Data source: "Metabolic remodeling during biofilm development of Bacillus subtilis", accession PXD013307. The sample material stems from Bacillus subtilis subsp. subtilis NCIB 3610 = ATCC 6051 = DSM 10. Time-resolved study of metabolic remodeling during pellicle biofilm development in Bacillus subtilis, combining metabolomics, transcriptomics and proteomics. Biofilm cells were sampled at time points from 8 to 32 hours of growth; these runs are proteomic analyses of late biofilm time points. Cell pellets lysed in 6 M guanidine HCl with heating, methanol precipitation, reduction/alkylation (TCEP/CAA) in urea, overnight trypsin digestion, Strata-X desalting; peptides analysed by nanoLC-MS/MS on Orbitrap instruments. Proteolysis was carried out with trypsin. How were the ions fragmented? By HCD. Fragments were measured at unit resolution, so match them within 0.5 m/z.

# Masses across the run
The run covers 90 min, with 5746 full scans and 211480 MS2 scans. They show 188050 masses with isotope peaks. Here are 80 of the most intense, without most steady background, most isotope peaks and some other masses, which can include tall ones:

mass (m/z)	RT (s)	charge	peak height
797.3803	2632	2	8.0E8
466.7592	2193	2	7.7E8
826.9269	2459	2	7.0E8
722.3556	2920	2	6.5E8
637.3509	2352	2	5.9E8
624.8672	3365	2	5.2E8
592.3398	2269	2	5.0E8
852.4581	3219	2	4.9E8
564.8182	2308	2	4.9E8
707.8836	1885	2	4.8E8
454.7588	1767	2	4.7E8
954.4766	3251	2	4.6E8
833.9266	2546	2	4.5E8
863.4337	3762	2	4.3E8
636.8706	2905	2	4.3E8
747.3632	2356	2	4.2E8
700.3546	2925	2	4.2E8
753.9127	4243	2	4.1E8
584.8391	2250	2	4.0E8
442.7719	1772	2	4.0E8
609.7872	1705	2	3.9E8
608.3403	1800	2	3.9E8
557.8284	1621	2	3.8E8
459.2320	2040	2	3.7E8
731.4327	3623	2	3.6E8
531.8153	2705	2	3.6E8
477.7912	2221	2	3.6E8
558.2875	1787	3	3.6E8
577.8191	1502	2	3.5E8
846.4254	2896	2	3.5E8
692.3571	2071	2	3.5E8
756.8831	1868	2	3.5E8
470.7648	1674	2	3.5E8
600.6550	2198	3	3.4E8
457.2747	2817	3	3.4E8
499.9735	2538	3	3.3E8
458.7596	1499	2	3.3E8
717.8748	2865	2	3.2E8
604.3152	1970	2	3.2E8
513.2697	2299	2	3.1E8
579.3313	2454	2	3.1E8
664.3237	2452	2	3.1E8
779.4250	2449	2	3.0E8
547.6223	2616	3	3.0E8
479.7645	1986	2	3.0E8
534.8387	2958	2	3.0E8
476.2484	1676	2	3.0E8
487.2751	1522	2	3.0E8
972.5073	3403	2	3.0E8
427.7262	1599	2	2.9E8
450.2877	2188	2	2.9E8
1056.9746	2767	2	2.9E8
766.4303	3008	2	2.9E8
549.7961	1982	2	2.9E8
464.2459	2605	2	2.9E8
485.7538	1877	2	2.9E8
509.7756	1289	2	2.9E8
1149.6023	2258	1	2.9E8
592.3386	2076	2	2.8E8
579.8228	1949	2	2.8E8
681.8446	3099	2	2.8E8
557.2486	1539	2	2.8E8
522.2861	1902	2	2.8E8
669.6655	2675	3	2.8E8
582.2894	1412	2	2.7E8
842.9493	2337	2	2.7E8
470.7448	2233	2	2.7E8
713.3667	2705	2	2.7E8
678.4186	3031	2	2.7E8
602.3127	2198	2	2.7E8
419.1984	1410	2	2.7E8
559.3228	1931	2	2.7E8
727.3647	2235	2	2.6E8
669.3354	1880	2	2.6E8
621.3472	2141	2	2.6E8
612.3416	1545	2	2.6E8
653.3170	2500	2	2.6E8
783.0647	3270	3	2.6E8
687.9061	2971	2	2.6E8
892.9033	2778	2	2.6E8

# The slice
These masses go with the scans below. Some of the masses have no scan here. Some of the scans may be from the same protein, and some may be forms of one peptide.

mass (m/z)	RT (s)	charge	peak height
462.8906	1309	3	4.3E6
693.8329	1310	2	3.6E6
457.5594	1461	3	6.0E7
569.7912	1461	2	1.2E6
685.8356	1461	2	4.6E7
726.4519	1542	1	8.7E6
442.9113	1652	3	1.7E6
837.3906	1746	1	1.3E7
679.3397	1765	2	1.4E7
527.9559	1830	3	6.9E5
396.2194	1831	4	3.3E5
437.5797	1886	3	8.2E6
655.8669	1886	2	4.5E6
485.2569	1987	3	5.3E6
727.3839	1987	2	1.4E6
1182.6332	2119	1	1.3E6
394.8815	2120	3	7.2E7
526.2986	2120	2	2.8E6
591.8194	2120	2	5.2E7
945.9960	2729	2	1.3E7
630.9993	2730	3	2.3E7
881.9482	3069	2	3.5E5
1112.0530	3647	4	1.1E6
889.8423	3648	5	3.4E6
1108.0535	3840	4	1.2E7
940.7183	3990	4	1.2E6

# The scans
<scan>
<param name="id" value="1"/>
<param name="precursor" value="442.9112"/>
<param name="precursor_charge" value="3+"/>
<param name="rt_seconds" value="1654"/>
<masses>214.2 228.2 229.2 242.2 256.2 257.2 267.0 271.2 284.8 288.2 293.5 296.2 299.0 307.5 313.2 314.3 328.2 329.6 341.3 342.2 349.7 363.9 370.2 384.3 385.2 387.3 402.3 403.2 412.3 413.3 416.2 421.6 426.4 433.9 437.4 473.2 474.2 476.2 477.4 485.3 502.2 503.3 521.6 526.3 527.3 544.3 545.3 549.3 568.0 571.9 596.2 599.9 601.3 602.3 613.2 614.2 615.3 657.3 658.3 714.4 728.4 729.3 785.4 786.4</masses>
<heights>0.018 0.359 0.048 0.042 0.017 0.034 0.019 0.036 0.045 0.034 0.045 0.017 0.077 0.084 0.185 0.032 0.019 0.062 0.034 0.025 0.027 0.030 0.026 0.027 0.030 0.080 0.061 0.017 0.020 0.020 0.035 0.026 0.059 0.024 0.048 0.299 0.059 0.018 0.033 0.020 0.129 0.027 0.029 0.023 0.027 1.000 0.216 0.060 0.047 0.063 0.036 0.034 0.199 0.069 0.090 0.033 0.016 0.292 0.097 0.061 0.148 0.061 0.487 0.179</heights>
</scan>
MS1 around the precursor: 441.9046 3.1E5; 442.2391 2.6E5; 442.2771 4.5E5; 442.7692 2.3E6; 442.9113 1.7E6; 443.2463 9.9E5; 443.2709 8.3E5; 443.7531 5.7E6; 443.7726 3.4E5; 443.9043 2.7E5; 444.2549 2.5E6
Putative IDs:
* KM[Oxidation]AEHIVDLVR, 99%
From: Aerobic glycerol-3-phosphate dehydrogenase (glpD, P18158)
Fragment ions: 387.3 y3+, 502.2 y4+, 601.3 y5+, 714.4 y6+, 526.3 y9++, 613.2 b5+, 307.5 b5++, 527.3 b9++, 370.2 y3-NH3+, 503.3 y4+ 13C, 602.3 y5+ 13C, 614.2 b5+ 13C

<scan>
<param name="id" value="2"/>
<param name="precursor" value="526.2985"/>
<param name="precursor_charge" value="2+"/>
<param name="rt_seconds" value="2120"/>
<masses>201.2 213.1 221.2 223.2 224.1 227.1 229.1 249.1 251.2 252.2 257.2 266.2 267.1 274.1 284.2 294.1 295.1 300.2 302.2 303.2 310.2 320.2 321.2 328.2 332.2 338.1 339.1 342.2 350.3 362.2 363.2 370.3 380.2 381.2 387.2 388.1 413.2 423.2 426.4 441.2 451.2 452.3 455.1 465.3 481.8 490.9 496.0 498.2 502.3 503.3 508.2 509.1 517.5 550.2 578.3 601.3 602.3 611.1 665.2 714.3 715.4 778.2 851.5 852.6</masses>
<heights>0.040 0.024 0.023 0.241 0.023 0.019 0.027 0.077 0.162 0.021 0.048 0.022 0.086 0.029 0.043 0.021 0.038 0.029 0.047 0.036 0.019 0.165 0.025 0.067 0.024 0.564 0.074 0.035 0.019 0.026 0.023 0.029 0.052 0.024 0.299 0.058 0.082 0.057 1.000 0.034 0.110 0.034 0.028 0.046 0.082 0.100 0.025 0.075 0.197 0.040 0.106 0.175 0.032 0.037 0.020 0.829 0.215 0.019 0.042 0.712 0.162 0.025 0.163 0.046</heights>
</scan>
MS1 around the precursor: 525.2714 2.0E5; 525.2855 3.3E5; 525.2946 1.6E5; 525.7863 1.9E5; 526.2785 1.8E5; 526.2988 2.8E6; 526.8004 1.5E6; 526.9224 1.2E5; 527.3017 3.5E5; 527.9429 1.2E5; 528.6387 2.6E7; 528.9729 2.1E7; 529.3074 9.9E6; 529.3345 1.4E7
Against scan 1, this peptide measures about 275.13 Da lighter. Shared peaks include scan 1's y3+, y4+, y5+ and y6+. Shifted by that mass: that scan's b5+ to 338.1 (b3+ here).
Putative IDs:
* AEHIVDLVR, 99%
From: Aerobic glycerol-3-phosphate dehydrogenase (glpD, P18158)
Fragment ions: 274.1 y2+, 387.2 y3+, 502.3 y4+, 601.3 y5+, 714.3 y6+, 851.5 y7+, 426.4 y7++, 490.9 y8++, 201.2 b2+, 338.1 b3+, 451.2 b4+, 550.2 b5+, 665.2 b6+, 257.2 y2-NH3+, 370.3 y3-NH3+, 481.8 y8-H2O++, 320.2 b3-H2O+, 423.2 a4+, 388.1 y3+ 13C, 452.3 b4+ 13C, 503.3 y4+ 13C, 602.3 y5+ 13C, 715.4 y6+ 13C, 852.6 y7+ 13C

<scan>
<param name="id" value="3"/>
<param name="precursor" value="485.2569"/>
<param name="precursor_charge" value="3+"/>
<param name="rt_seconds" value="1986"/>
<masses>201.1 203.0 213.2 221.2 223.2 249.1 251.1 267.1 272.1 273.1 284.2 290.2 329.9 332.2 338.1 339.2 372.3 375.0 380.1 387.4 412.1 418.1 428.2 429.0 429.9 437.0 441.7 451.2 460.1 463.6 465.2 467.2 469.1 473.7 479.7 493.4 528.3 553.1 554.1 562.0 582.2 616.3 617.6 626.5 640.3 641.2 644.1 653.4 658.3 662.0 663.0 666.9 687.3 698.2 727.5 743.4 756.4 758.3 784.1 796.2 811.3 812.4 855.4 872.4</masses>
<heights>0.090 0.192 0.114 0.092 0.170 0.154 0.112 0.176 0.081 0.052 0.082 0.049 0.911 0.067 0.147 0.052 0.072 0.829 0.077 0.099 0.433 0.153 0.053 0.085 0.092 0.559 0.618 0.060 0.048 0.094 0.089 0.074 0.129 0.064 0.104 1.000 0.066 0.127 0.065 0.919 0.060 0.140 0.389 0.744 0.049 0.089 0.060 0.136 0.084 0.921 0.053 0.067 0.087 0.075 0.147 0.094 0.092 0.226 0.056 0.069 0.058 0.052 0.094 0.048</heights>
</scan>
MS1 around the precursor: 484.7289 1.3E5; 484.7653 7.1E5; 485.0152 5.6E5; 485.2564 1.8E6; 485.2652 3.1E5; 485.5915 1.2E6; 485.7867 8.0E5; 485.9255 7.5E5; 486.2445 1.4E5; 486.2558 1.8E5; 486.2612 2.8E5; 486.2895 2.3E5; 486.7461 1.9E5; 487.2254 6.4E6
Putative IDs:
* MAEHIVDLVRDR, 99%
From: Aerobic glycerol-3-phosphate dehydrogenase (glpD, P18158)
Fragment ions: 290.2 y2+, 658.3 y5+, 387.4 y6++, 872.4 y7+, 437.0 y7++, 493.4 y8++, 562.0 y9++, 375.0 y9+++, 626.5 y10++, 418.1 y10+++, 662.0 y11++, 441.7 y11+++, 203.0 b2+, 469.1 b4+, 582.2 b5+, 796.2 b7+, 272.1 y2-H2O+, 528.3 y4-NH3+, 451.2 b4-H2O+

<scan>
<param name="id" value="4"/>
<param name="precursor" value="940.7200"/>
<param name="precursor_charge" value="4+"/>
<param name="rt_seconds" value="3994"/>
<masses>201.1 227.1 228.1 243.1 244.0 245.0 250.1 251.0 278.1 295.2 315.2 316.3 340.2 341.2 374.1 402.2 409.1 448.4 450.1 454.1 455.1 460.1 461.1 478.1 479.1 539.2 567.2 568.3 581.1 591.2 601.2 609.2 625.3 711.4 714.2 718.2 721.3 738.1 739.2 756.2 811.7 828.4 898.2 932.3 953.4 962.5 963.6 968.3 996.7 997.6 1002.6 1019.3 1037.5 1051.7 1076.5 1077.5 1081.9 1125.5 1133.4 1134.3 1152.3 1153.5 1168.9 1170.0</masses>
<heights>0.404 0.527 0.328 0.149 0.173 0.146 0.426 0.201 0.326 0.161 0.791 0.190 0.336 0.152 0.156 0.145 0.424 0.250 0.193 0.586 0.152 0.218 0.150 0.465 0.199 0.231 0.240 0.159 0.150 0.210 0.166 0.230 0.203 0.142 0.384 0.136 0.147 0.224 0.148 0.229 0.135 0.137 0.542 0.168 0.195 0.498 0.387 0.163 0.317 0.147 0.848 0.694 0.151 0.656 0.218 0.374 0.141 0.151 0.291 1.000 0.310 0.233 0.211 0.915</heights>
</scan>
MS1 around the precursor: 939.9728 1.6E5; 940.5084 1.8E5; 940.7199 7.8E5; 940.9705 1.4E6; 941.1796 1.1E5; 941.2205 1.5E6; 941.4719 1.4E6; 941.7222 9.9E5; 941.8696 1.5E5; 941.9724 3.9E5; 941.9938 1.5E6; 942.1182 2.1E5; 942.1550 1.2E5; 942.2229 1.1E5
Putative IDs:
* SINYMFPELNITANDIESSWAGLRPLIHEEGKD, 99%
From: Aerobic glycerol-3-phosphate dehydrogenase (glpD, P18158)
Fragment ions: 448.4 y4+, 714.2 y6+, 1037.5 y9+, 898.2 y16++, 962.5 y17++, 1019.3 y18++, 1076.5 y19++, 1133.4 y20++, 1168.9 y21++, 201.1 b2+, 315.2 b3+, 478.1 b4+, 609.2 b5+, 756.2 b6+, 244.0 y2-H2O+, 460.1 b4-H2O+, 591.2 b5-H2O+, 1077.5 b9-H2O+, 718.2 y19+++ or y13++, 479.1 b4+ 13C

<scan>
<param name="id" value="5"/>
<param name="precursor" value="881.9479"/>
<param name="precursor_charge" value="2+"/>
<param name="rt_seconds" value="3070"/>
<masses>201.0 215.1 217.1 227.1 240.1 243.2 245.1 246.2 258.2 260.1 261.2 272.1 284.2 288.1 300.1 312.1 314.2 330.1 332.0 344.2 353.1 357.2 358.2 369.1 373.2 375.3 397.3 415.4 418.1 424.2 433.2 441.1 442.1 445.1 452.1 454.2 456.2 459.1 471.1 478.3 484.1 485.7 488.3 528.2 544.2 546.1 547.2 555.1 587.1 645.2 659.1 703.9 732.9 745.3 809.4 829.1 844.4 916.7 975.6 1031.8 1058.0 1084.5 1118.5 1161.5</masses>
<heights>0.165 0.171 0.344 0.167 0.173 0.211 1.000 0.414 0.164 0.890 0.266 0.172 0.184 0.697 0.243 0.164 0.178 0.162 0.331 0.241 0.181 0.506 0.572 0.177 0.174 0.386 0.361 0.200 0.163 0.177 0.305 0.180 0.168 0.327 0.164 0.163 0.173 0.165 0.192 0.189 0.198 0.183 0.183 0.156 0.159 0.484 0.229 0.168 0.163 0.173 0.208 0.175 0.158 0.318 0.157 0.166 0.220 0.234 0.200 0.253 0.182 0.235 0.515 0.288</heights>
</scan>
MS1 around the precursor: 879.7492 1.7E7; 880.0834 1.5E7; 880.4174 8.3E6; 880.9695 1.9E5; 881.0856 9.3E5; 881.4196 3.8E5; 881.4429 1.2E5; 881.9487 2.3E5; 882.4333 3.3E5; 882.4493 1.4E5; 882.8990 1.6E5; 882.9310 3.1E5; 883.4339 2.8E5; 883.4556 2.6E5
Putative IDs:
* DEIWTSDSGLITIAGGK, 99%
From: Aerobic glycerol-3-phosphate dehydrogenase (glpD, P18158)
Fragment ions: 332.0 y4+, 445.1 y5+, 546.1 y6+, 415.4 y9++, 1118.5 y12+, 245.1 b2+, 358.2 b3+, 544.2 b4+, 645.2 b5+, 243.2 y3-H2O+, 314.2 y4-H2O+, 227.1 b2-H2O+, 217.1 a2+, 330.1 a3+, 547.2 y6+ 13C

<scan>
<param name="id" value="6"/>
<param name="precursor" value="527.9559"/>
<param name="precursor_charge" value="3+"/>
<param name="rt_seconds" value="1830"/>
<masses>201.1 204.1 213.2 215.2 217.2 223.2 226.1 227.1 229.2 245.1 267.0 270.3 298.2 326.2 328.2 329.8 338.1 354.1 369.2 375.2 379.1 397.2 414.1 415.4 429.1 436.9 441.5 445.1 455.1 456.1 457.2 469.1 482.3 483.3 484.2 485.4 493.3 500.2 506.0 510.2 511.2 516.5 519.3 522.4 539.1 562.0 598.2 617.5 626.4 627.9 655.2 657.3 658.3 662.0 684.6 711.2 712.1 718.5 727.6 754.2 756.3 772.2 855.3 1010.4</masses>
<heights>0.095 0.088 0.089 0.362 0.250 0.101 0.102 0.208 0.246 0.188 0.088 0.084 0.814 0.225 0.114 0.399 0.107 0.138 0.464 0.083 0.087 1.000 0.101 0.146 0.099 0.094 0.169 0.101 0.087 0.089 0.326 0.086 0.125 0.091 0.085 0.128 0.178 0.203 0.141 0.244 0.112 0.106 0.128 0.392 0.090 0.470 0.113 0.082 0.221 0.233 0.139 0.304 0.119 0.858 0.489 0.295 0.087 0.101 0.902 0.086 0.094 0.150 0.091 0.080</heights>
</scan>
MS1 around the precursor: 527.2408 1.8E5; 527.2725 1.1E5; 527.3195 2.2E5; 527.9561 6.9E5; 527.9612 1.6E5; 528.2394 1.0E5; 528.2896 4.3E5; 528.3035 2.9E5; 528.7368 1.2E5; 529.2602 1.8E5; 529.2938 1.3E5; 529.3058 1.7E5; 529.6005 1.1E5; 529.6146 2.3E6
Compared with scan 3, the neutral mass is about 128.10 Da heavier. Shared peaks include scan 3's y7++, y8++, y9++, y10++ and y11++.
Putative IDs:
* KMAEHIVDLVRDR, 98%
From: Aerobic glycerol-3-phosphate dehydrogenase (glpD, P18158)
Fragment ions: 436.9 y7++, 493.3 y8++, 562.0 y9++, 626.4 y10++, 662.0 y11++, 727.6 y12++, 519.3 b9++, 522.4 precursor-H2O+++

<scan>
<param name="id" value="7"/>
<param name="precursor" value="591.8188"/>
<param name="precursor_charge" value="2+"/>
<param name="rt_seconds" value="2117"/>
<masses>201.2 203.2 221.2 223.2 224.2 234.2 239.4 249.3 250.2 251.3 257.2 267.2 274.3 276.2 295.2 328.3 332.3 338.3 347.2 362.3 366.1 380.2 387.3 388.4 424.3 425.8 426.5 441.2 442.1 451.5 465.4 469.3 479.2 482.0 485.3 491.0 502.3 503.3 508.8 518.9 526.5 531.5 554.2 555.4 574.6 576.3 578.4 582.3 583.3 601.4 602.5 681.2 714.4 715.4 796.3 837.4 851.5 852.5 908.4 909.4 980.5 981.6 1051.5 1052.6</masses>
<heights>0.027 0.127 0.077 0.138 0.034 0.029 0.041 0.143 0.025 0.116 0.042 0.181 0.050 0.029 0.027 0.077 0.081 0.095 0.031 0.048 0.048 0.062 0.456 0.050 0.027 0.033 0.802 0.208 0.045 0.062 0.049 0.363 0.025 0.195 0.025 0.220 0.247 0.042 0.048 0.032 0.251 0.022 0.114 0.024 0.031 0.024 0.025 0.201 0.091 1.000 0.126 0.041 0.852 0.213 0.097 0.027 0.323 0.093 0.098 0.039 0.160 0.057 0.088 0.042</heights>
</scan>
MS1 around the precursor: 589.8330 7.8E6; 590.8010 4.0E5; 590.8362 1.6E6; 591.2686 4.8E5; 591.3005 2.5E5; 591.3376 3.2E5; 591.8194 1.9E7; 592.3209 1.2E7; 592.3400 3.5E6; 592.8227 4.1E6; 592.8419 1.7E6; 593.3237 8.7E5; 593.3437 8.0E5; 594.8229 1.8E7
Against scan 2, this peptide measures about 131.04 Da heavier. The two peak together, so the shorter may have broken off the longer in the ion source. Recurring here: scan 2's y2+, y3+, y4+, y5+, y6+, y7+, y7++ and y8++. Moved by the same mass: that scan's b2+ to 332.3 (b3+ here), b3+ to 469.3 (b4+ here), b4+ to 582.3 (b5+ here), b5+ to 681.2 (b6+ here), b6+ to 796.3 (b7+ here).
Putative IDs:
* MAEHIVDLVR, 99%
From: Aerobic glycerol-3-phosphate dehydrogenase (glpD, P18158)
Fragment ions: 274.3 y2+, 387.3 y3+, 502.3 y4+, 601.4 y5+, 714.4 y6+, 851.5 y7+, 426.5 y7++, 980.5 y8+, 491.0 y8++, 1051.5 y9+, 526.5 y9++, 203.2 b2+, 332.3 b3+, 469.3 b4+, 582.3 b5+, 681.2 b6+, 796.3 b7+, 257.2 y2-NH3+, 485.3 y4-NH3+, 482.0 y8-H2O++, 441.2 a4+, 554.2 a5+, 388.4 y3+ 13C, 503.3 y4+ 13C, 583.3 b5+ 13C, 602.5 y5+ 13C, 715.4 y6+ 13C, 852.5 y7+ 13C, 981.6 y8+ 13C, 1052.6 y9+ 13C

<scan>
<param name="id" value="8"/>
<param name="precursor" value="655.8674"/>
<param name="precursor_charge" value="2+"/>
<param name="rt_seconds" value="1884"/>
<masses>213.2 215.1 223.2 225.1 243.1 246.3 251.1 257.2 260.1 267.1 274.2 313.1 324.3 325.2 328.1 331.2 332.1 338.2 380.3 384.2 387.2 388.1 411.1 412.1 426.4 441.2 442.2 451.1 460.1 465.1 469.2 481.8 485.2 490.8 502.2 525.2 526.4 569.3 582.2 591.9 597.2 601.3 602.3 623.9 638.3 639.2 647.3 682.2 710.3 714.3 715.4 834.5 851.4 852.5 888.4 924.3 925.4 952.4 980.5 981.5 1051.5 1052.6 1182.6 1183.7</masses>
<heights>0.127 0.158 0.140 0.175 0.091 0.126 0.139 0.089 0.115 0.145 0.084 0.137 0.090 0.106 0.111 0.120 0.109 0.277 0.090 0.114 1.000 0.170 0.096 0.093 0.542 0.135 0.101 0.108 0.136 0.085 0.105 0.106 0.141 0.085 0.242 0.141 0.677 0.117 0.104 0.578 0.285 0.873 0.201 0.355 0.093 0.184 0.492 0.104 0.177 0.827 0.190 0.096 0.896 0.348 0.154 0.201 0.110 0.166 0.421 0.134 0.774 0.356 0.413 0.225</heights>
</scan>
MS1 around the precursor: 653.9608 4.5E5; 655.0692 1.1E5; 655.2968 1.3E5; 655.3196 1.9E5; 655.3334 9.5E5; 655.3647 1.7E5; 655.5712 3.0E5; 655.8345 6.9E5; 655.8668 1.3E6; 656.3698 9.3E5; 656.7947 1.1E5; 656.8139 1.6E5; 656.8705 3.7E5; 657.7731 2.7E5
Relative to scan 1, this peptide measures about 15.99 Da lighter. Recurring here: scan 1's y3+, y4+, y5+, y6+ and y9++. Moved by the same mass: that scan's b5+ to 597.2.
Putative IDs:
* KMAEHIVDLVR, 99%
From: Aerobic glycerol-3-phosphate dehydrogenase (glpD, P18158)
Fragment ions: 274.2 y2+, 387.2 y3+, 502.2 y4+, 601.3 y5+, 714.3 y6+, 851.4 y7+, 426.4 y7++, 980.5 y8+, 490.8 y8++, 1051.5 y9+, 526.4 y9++, 1182.6 y10+, 591.9 y10++, 260.1 b2+, 331.2 b3+, 460.1 b4+, 597.2 b5+, 710.3 b6+, 924.3 b8+, 485.2 y4-NH3+, 243.1 b2-NH3+, 313.1 b3-H2O+, 682.2 a6+, 569.3 a5+ or b10++, 388.1 y3+ 13C, 602.3 y5+ 13C, 715.4 y6+ 13C, 852.5 y7+ 13C, 925.4 b8+ 13C, 981.5 y8+ 13C, 1052.6 y9+ 13C, 1183.7 y10+ 13C

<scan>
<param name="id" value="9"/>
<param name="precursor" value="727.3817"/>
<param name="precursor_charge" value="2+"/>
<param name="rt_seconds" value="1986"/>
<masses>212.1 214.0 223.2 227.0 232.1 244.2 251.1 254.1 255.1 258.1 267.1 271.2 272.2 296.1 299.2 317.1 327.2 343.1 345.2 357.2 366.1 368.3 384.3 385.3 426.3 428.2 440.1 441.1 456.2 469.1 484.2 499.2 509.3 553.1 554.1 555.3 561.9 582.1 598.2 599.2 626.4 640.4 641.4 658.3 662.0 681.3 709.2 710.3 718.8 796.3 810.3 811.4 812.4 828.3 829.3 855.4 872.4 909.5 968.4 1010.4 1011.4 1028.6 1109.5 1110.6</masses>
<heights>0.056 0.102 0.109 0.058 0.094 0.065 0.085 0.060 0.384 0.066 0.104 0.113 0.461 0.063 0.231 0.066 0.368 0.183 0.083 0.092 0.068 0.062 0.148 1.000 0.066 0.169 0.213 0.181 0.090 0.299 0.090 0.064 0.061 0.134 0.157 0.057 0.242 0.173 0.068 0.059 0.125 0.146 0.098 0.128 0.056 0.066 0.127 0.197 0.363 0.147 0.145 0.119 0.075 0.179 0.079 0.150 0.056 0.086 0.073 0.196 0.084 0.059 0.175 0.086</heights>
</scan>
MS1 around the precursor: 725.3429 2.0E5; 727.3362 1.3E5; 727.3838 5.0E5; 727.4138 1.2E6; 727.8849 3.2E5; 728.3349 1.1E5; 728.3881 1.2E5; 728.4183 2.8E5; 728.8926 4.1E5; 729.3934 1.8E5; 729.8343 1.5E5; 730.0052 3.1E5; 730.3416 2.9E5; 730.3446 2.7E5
Same neutral mass as scan 3, at another charge and at about the same time. The peaks in common include scan 3's b4+, b5+, b7+, y5+, y7+, y9++, y10++ and y11++.
Putative IDs:
* MAEHIVDLVRDR, 99%
From: Aerobic glycerol-3-phosphate dehydrogenase (glpD, P18158)
Fragment ions: 658.3 y5+, 872.4 y7+, 561.9 y9++, 626.4 y10++, 662.0 y11++, 469.1 b4+, 582.1 b5+, 681.3 b6+, 796.3 b7+, 909.5 b8+, 855.4 y7-NH3+, 968.4 y8-NH3+, 554.1 a5+, 640.4 y5-H2O+ or b11++, 718.8 precursor-H2O++

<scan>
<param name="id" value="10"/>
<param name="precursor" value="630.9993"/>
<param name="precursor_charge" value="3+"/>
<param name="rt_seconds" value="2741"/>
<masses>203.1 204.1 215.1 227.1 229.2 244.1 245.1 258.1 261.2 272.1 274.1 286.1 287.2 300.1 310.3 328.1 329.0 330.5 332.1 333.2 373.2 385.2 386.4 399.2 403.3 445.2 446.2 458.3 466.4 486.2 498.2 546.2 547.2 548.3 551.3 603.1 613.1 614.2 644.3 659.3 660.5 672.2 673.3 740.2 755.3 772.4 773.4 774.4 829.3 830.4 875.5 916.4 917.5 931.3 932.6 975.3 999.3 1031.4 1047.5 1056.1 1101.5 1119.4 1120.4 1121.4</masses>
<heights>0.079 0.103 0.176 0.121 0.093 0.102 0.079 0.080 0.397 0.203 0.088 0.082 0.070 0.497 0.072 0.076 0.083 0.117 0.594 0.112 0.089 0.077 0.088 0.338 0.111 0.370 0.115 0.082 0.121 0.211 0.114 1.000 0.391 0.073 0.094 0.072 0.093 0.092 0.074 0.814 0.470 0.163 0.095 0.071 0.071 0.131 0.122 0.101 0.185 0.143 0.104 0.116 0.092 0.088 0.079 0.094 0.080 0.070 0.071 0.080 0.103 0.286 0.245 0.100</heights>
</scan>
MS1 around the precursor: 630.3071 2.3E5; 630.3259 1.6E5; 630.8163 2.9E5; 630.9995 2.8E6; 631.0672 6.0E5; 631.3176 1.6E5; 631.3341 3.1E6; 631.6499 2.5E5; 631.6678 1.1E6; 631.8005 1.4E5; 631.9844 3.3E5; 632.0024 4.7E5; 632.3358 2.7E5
Against scan 5, the neutral mass is about 128.09 Da heavier. The peaks in common include scan 5's y4+, y5+ and y6+. Moved by the same mass: that scan's b2+ to 373.2 (b3+ here), b3+ to 486.2 (b4+ here), b4+ to 672.2 (b5+ here).
Putative IDs:
* KDEIWTSDSGLITIAGGK, 99%
From: Aerobic glycerol-3-phosphate dehydrogenase (glpD, P18158)
Fragment ions: 204.1 y2+, 261.2 y3+, 332.1 y4+, 445.2 y5+, 546.2 y6+, 659.3 y7+, 772.4 y8+, 916.4 y10+, 1031.4 y11+, 373.2 b3+, 486.2 b4+, 672.2 b5+, 975.3 b8+, 1119.4 b10+, 227.1 b2-NH3+, 755.3 b6-H2O+, 644.3 a5+, 1101.5 y12-NH3+ or b10-H2O+, 446.2 y5+ 13C, 547.2 y6+ 13C, 1120.4 b10+ 13C

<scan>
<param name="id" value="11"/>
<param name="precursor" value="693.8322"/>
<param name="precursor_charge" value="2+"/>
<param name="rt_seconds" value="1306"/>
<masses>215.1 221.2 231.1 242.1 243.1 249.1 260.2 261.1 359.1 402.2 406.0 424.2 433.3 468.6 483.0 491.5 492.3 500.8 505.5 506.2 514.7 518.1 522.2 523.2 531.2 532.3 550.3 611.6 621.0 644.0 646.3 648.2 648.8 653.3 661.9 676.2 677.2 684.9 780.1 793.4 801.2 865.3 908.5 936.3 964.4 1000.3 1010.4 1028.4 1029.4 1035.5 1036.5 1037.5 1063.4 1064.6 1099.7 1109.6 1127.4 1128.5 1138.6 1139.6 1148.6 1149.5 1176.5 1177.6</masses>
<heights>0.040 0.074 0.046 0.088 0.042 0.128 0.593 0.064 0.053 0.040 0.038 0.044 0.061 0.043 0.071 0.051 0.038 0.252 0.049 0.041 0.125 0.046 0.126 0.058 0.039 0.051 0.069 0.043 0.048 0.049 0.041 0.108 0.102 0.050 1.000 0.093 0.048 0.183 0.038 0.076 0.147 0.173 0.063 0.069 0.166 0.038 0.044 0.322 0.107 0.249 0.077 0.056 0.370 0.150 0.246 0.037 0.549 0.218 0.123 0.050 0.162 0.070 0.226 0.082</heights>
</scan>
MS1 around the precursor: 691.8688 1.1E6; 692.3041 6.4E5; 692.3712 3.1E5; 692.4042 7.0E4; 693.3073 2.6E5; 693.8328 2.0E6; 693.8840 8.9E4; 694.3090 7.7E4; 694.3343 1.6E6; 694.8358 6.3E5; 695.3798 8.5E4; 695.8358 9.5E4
Putative IDs:
* M[Oxidation]TTEDRDYVIK, 99%
From: Aerobic glycerol-3-phosphate dehydrogenase (glpD, P18158)
Fragment ions: 260.2 y2+, 359.1 y3+, 522.2 y4+, 793.4 y6+, 908.5 y7+, 1138.6 y9+, 249.1 b2+, 865.3 b7+, 1028.4 b8+, 514.7 b8++, 1127.4 b9+, 242.1 y2-H2O+, 231.1 b2-H2O+, 1010.4 b8-H2O+, 1109.6 b9-H2O+, 221.2 a2+, 684.9 precursor-H2O++, 523.2 y4+ 13C, 1029.4 b8+ 13C, 1128.5 b9+ 13C, 1139.6 y9+ 13C

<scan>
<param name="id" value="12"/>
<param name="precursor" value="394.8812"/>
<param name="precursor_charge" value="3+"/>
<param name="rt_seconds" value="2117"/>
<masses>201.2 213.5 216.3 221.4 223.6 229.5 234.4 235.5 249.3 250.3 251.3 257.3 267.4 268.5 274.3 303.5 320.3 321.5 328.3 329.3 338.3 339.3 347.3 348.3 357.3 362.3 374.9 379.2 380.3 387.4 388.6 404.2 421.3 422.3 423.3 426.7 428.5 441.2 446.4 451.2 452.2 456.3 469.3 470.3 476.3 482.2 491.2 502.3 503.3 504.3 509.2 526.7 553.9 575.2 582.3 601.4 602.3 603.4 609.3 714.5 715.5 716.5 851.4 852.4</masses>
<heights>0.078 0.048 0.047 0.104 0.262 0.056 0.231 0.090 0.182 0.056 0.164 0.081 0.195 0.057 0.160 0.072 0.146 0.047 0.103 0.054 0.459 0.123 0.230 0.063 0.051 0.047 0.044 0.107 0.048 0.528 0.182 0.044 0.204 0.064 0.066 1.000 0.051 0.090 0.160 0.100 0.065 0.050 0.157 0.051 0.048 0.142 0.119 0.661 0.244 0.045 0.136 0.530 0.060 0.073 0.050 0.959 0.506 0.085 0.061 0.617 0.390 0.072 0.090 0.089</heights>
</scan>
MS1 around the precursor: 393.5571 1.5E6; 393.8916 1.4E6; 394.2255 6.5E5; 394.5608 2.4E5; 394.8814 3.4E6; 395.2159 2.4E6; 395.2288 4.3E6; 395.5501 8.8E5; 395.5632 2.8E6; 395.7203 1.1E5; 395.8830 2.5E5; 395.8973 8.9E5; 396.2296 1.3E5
The same neutral mass as scan 7, in a different charge state and at about the same time. The peaks in common include scan 7's y3+, y4+, y5+, y6+, y7+, y7++, y8++ and y9++.
Putative IDs:
* MAEHIVDLVR, 99%
From: Aerobic glycerol-3-phosphate dehydrogenase (glpD, P18158)
Fragment ions: 274.3 y2+, 387.4 y3+, 502.3 y4+, 601.4 y5+, 714.5 y6+, 851.4 y7+, 426.7 y7++, 491.2 y8++, 526.7 y9++, 469.3 b4+, 582.3 b5+, 257.3 y2-NH3+, 451.2 b4-H2O+, 446.4 b8-H2O++, 441.2 a4+, 470.3 b4+ 13C, 503.3 y4+ 13C, 602.3 y5+ 13C

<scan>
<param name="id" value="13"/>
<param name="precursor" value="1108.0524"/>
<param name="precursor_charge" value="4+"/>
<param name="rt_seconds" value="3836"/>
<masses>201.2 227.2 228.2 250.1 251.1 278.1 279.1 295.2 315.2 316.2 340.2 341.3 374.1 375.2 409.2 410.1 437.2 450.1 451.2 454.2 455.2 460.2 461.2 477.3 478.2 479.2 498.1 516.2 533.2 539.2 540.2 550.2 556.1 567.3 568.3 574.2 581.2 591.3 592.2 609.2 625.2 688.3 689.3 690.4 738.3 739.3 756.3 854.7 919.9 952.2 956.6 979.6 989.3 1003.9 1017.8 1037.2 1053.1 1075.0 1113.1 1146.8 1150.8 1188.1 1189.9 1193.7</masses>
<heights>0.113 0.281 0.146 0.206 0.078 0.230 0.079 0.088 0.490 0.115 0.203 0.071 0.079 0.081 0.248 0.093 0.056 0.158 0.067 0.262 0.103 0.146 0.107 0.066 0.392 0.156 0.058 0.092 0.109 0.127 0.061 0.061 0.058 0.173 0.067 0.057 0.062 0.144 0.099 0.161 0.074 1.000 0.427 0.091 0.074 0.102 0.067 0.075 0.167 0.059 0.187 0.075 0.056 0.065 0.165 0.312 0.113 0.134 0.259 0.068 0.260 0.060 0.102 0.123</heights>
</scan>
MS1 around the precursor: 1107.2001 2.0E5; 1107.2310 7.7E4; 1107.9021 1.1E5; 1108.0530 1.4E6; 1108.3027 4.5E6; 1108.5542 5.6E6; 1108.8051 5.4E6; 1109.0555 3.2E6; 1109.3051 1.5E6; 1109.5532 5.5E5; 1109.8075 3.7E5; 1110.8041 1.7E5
Relative to scan 4, the neutral mass is about 669.33 Da heavier. The peaks in common include that scan's b2+, b3+, b4+, b5+ and b6+.
Putative IDs:
* SINYMFPELNITANDIESSWAGLRPLIHEEGKDPSEISR, 60%
From: Aerobic glycerol-3-phosphate dehydrogenase (glpD, P18158), if the peptide is right
Fragment ions: 375.2 y3+, 591.3 y5+, 688.3 y6+, 201.2 b2+, 315.2 b3+, 478.2 b4+, 609.2 b5+, 756.3 b6+, 460.2 b4-H2O+, 738.3 b6-H2O+, 739.3 b6-NH3+, 479.2 b4+ 13C, 689.3 y6+ 13C

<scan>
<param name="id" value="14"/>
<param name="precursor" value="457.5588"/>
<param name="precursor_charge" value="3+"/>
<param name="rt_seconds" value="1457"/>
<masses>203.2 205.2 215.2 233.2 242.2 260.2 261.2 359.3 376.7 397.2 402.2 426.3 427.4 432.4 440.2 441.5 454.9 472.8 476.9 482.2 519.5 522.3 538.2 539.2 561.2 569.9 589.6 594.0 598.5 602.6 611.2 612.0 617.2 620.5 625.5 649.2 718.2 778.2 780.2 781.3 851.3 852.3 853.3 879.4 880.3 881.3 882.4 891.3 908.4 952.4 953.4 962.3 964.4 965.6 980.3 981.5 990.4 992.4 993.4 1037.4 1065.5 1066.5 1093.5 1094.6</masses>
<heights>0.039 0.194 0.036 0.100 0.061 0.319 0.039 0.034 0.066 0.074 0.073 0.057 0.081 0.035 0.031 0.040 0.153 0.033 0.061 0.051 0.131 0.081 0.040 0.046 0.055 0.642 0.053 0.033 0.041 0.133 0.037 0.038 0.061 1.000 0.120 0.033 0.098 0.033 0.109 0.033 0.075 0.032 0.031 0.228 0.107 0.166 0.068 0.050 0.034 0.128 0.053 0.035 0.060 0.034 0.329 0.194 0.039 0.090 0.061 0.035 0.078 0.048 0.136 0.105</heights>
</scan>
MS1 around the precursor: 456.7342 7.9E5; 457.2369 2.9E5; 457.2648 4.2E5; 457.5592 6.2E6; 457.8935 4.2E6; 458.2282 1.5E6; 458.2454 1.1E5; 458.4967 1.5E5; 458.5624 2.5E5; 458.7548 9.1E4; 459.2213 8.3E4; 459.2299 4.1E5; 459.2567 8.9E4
Compared with scan 11, this peptide measures about 16.00 Da lighter. Recurring here: scan 11's y2+, y3+, y4+ and y7+. Shifted by that mass: that scan's b2+ to 233.2.
Putative IDs:
* MTTEDRDYVIK, 99%
From: Aerobic glycerol-3-phosphate dehydrogenase (glpD, P18158)
Fragment ions: 260.2 y2+, 359.3 y3+, 522.3 y4+, 397.2 y6++, 908.4 y7+, 454.9 y7++, 1037.4 y8+, 519.5 y8++, 569.9 y9++, 620.5 y10++, 233.2 b2+, 242.2 y2-H2O+, 1093.5 b9-H2O+, 205.2 a2+, 1094.6 b9-H2O+ 13C

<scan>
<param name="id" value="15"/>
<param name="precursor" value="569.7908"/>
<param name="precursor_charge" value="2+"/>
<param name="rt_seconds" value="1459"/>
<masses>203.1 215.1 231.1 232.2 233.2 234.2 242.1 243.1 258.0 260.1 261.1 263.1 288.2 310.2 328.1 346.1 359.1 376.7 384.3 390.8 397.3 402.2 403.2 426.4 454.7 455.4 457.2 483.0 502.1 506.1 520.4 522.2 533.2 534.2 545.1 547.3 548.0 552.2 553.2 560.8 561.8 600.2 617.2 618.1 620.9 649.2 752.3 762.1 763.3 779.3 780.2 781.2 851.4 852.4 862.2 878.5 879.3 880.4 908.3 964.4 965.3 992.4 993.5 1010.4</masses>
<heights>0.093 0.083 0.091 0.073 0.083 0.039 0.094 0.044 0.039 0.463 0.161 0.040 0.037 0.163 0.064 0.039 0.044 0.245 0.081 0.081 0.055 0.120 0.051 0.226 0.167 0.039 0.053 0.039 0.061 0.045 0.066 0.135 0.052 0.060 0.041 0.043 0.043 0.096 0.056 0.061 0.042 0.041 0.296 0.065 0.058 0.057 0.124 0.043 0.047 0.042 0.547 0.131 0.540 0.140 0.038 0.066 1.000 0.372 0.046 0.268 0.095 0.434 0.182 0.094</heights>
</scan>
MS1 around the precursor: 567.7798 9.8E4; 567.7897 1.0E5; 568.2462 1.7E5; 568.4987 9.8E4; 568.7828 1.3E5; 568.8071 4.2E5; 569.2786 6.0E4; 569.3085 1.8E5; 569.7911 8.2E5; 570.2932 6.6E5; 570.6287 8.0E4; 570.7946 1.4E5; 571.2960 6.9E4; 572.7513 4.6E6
Against scan 14, this peptide measures about 232.09 Da lighter. The two peak together, so the shorter may have broken off the longer in the ion source. Recurring here: scan 14's y2+, y3+, y4+, y6++ and y7++.
Putative IDs:
* TEDRDYVIK, 99%
From: Aerobic glycerol-3-phosphate dehydrogenase (glpD, P18158)
Fragment ions: 260.1 y2+, 359.1 y3+, 522.2 y4+, 397.3 y6++, 454.7 y7++, 231.1 b2+, 346.1 b3+, 502.1 b4+, 617.2 b5+, 780.2 b6+, 390.8 b6++, 879.3 b7+, 992.4 b8+, 242.1 y2-H2O+, 310.2 y5-H2O++, 328.1 b3-H2O+, 600.2 b5-NH3+, 763.3 b6-NH3+, 862.2 b7-NH3+, 203.1 a2+, 752.3 a6+, 851.4 a7+, 560.8 precursor-H2O++, 618.1 b5+ 13C, 781.2 b6+ 13C, 880.4 b7+ 13C, 993.5 b8+ 13C

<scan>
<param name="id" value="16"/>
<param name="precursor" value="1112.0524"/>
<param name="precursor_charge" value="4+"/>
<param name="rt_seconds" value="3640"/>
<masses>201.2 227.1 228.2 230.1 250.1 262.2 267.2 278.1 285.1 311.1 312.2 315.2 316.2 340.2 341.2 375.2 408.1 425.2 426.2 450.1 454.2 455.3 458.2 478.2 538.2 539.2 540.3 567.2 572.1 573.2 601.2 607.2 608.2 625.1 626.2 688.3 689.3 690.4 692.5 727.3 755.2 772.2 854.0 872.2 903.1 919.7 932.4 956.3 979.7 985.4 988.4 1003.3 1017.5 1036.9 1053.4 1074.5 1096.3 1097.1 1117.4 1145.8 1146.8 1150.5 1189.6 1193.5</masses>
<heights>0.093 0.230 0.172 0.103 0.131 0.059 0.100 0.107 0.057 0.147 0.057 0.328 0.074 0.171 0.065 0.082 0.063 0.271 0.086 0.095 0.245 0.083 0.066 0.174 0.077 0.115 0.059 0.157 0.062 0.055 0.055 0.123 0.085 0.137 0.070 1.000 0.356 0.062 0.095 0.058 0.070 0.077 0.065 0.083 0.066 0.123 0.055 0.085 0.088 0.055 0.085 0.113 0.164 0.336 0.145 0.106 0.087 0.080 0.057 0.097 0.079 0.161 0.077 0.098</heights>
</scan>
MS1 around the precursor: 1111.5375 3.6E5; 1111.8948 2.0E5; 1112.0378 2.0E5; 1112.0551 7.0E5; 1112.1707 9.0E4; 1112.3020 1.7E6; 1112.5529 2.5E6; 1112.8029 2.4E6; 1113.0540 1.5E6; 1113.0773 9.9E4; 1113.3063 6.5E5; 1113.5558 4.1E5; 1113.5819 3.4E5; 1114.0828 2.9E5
Compared with scan 4, this peptide measures about 685.33 Da heavier. Recurring here: that scan's b2+, b3+ and b4+.
Putative IDs:
* SINYM[Oxidation]FPELNITANDIESSWAGLRPLIHEEGKDPSEISR, 99%
From: Aerobic glycerol-3-phosphate dehydrogenase (glpD, P18158)
Fragment ions: 262.2 y2+, 375.2 y3+, 688.3 y6+, 988.4 y9+, 1117.4 y10+, 692.5 y12++, 854.0 y15++, 1145.8 y20++, 903.1 y24+++, 1036.9 y28+++, 1074.5 y29+++, 201.2 b2+, 315.2 b3+, 478.2 b4+, 625.1 b5+, 772.2 b6+, 607.2 b5-H2O+, 755.2 b6-NH3+, 450.1 a4+, 626.2 b5+ 13C, 689.3 y6+ 13C

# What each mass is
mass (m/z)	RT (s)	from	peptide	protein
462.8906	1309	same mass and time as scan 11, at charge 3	M[Oxidation]TTEDRDYVIK	glpD
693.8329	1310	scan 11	M[Oxidation]TTEDRDYVIK	glpD
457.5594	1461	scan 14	MTTEDRDYVIK	glpD
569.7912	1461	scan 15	TEDRDYVIK	glpD
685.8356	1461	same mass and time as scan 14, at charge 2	MTTEDRDYVIK	glpD
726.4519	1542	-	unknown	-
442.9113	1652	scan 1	KM[Oxidation]AEHIVDLVR	glpD
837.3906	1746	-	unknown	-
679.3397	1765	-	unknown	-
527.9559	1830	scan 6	KMAEHIVDLVRDR	glpD
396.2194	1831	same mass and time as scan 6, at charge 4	KMAEHIVDLVRDR	glpD
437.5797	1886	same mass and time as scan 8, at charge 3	KMAEHIVDLVR	glpD
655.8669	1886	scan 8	KMAEHIVDLVR	glpD
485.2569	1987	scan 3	MAEHIVDLVRDR	glpD
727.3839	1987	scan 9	MAEHIVDLVRDR	glpD
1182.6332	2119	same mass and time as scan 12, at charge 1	MAEHIVDLVR	glpD
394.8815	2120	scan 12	MAEHIVDLVR	glpD
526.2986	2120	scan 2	AEHIVDLVR	glpD
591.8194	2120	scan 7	MAEHIVDLVR	glpD
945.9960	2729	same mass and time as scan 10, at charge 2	KDEIWTSDSGLITIAGGK	glpD
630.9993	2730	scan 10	KDEIWTSDSGLITIAGGK	glpD
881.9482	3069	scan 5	DEIWTSDSGLITIAGGK	glpD
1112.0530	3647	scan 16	SINYM[Oxidation]FPELNITANDIESSWAGLRPLIHEEGKDPSEISR	glpD
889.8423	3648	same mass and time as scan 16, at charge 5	SINYM[Oxidation]FPELNITANDIESSWAGLRPLIHEEGKDPSEISR	glpD
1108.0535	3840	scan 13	SINYMFPELNITANDIESSWAGLRPLIHEEGKDPSEISR (uncertain)	glpD, if the peptide is right
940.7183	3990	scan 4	SINYMFPELNITANDIESSWAGLRPLIHEEGKD	glpD

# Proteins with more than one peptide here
- Scans 1, 2, 3, 4, 5, 6, 7, 8, 9, 10, 11, 12, 14, 15 and 16: 11 peptides of Aerobic glycerol-3-phosphate dehydrogenase (glpD, P18158). These scans cover residues 309-376 and 382-394 of its 555 residues. Scan 13 may belong here too.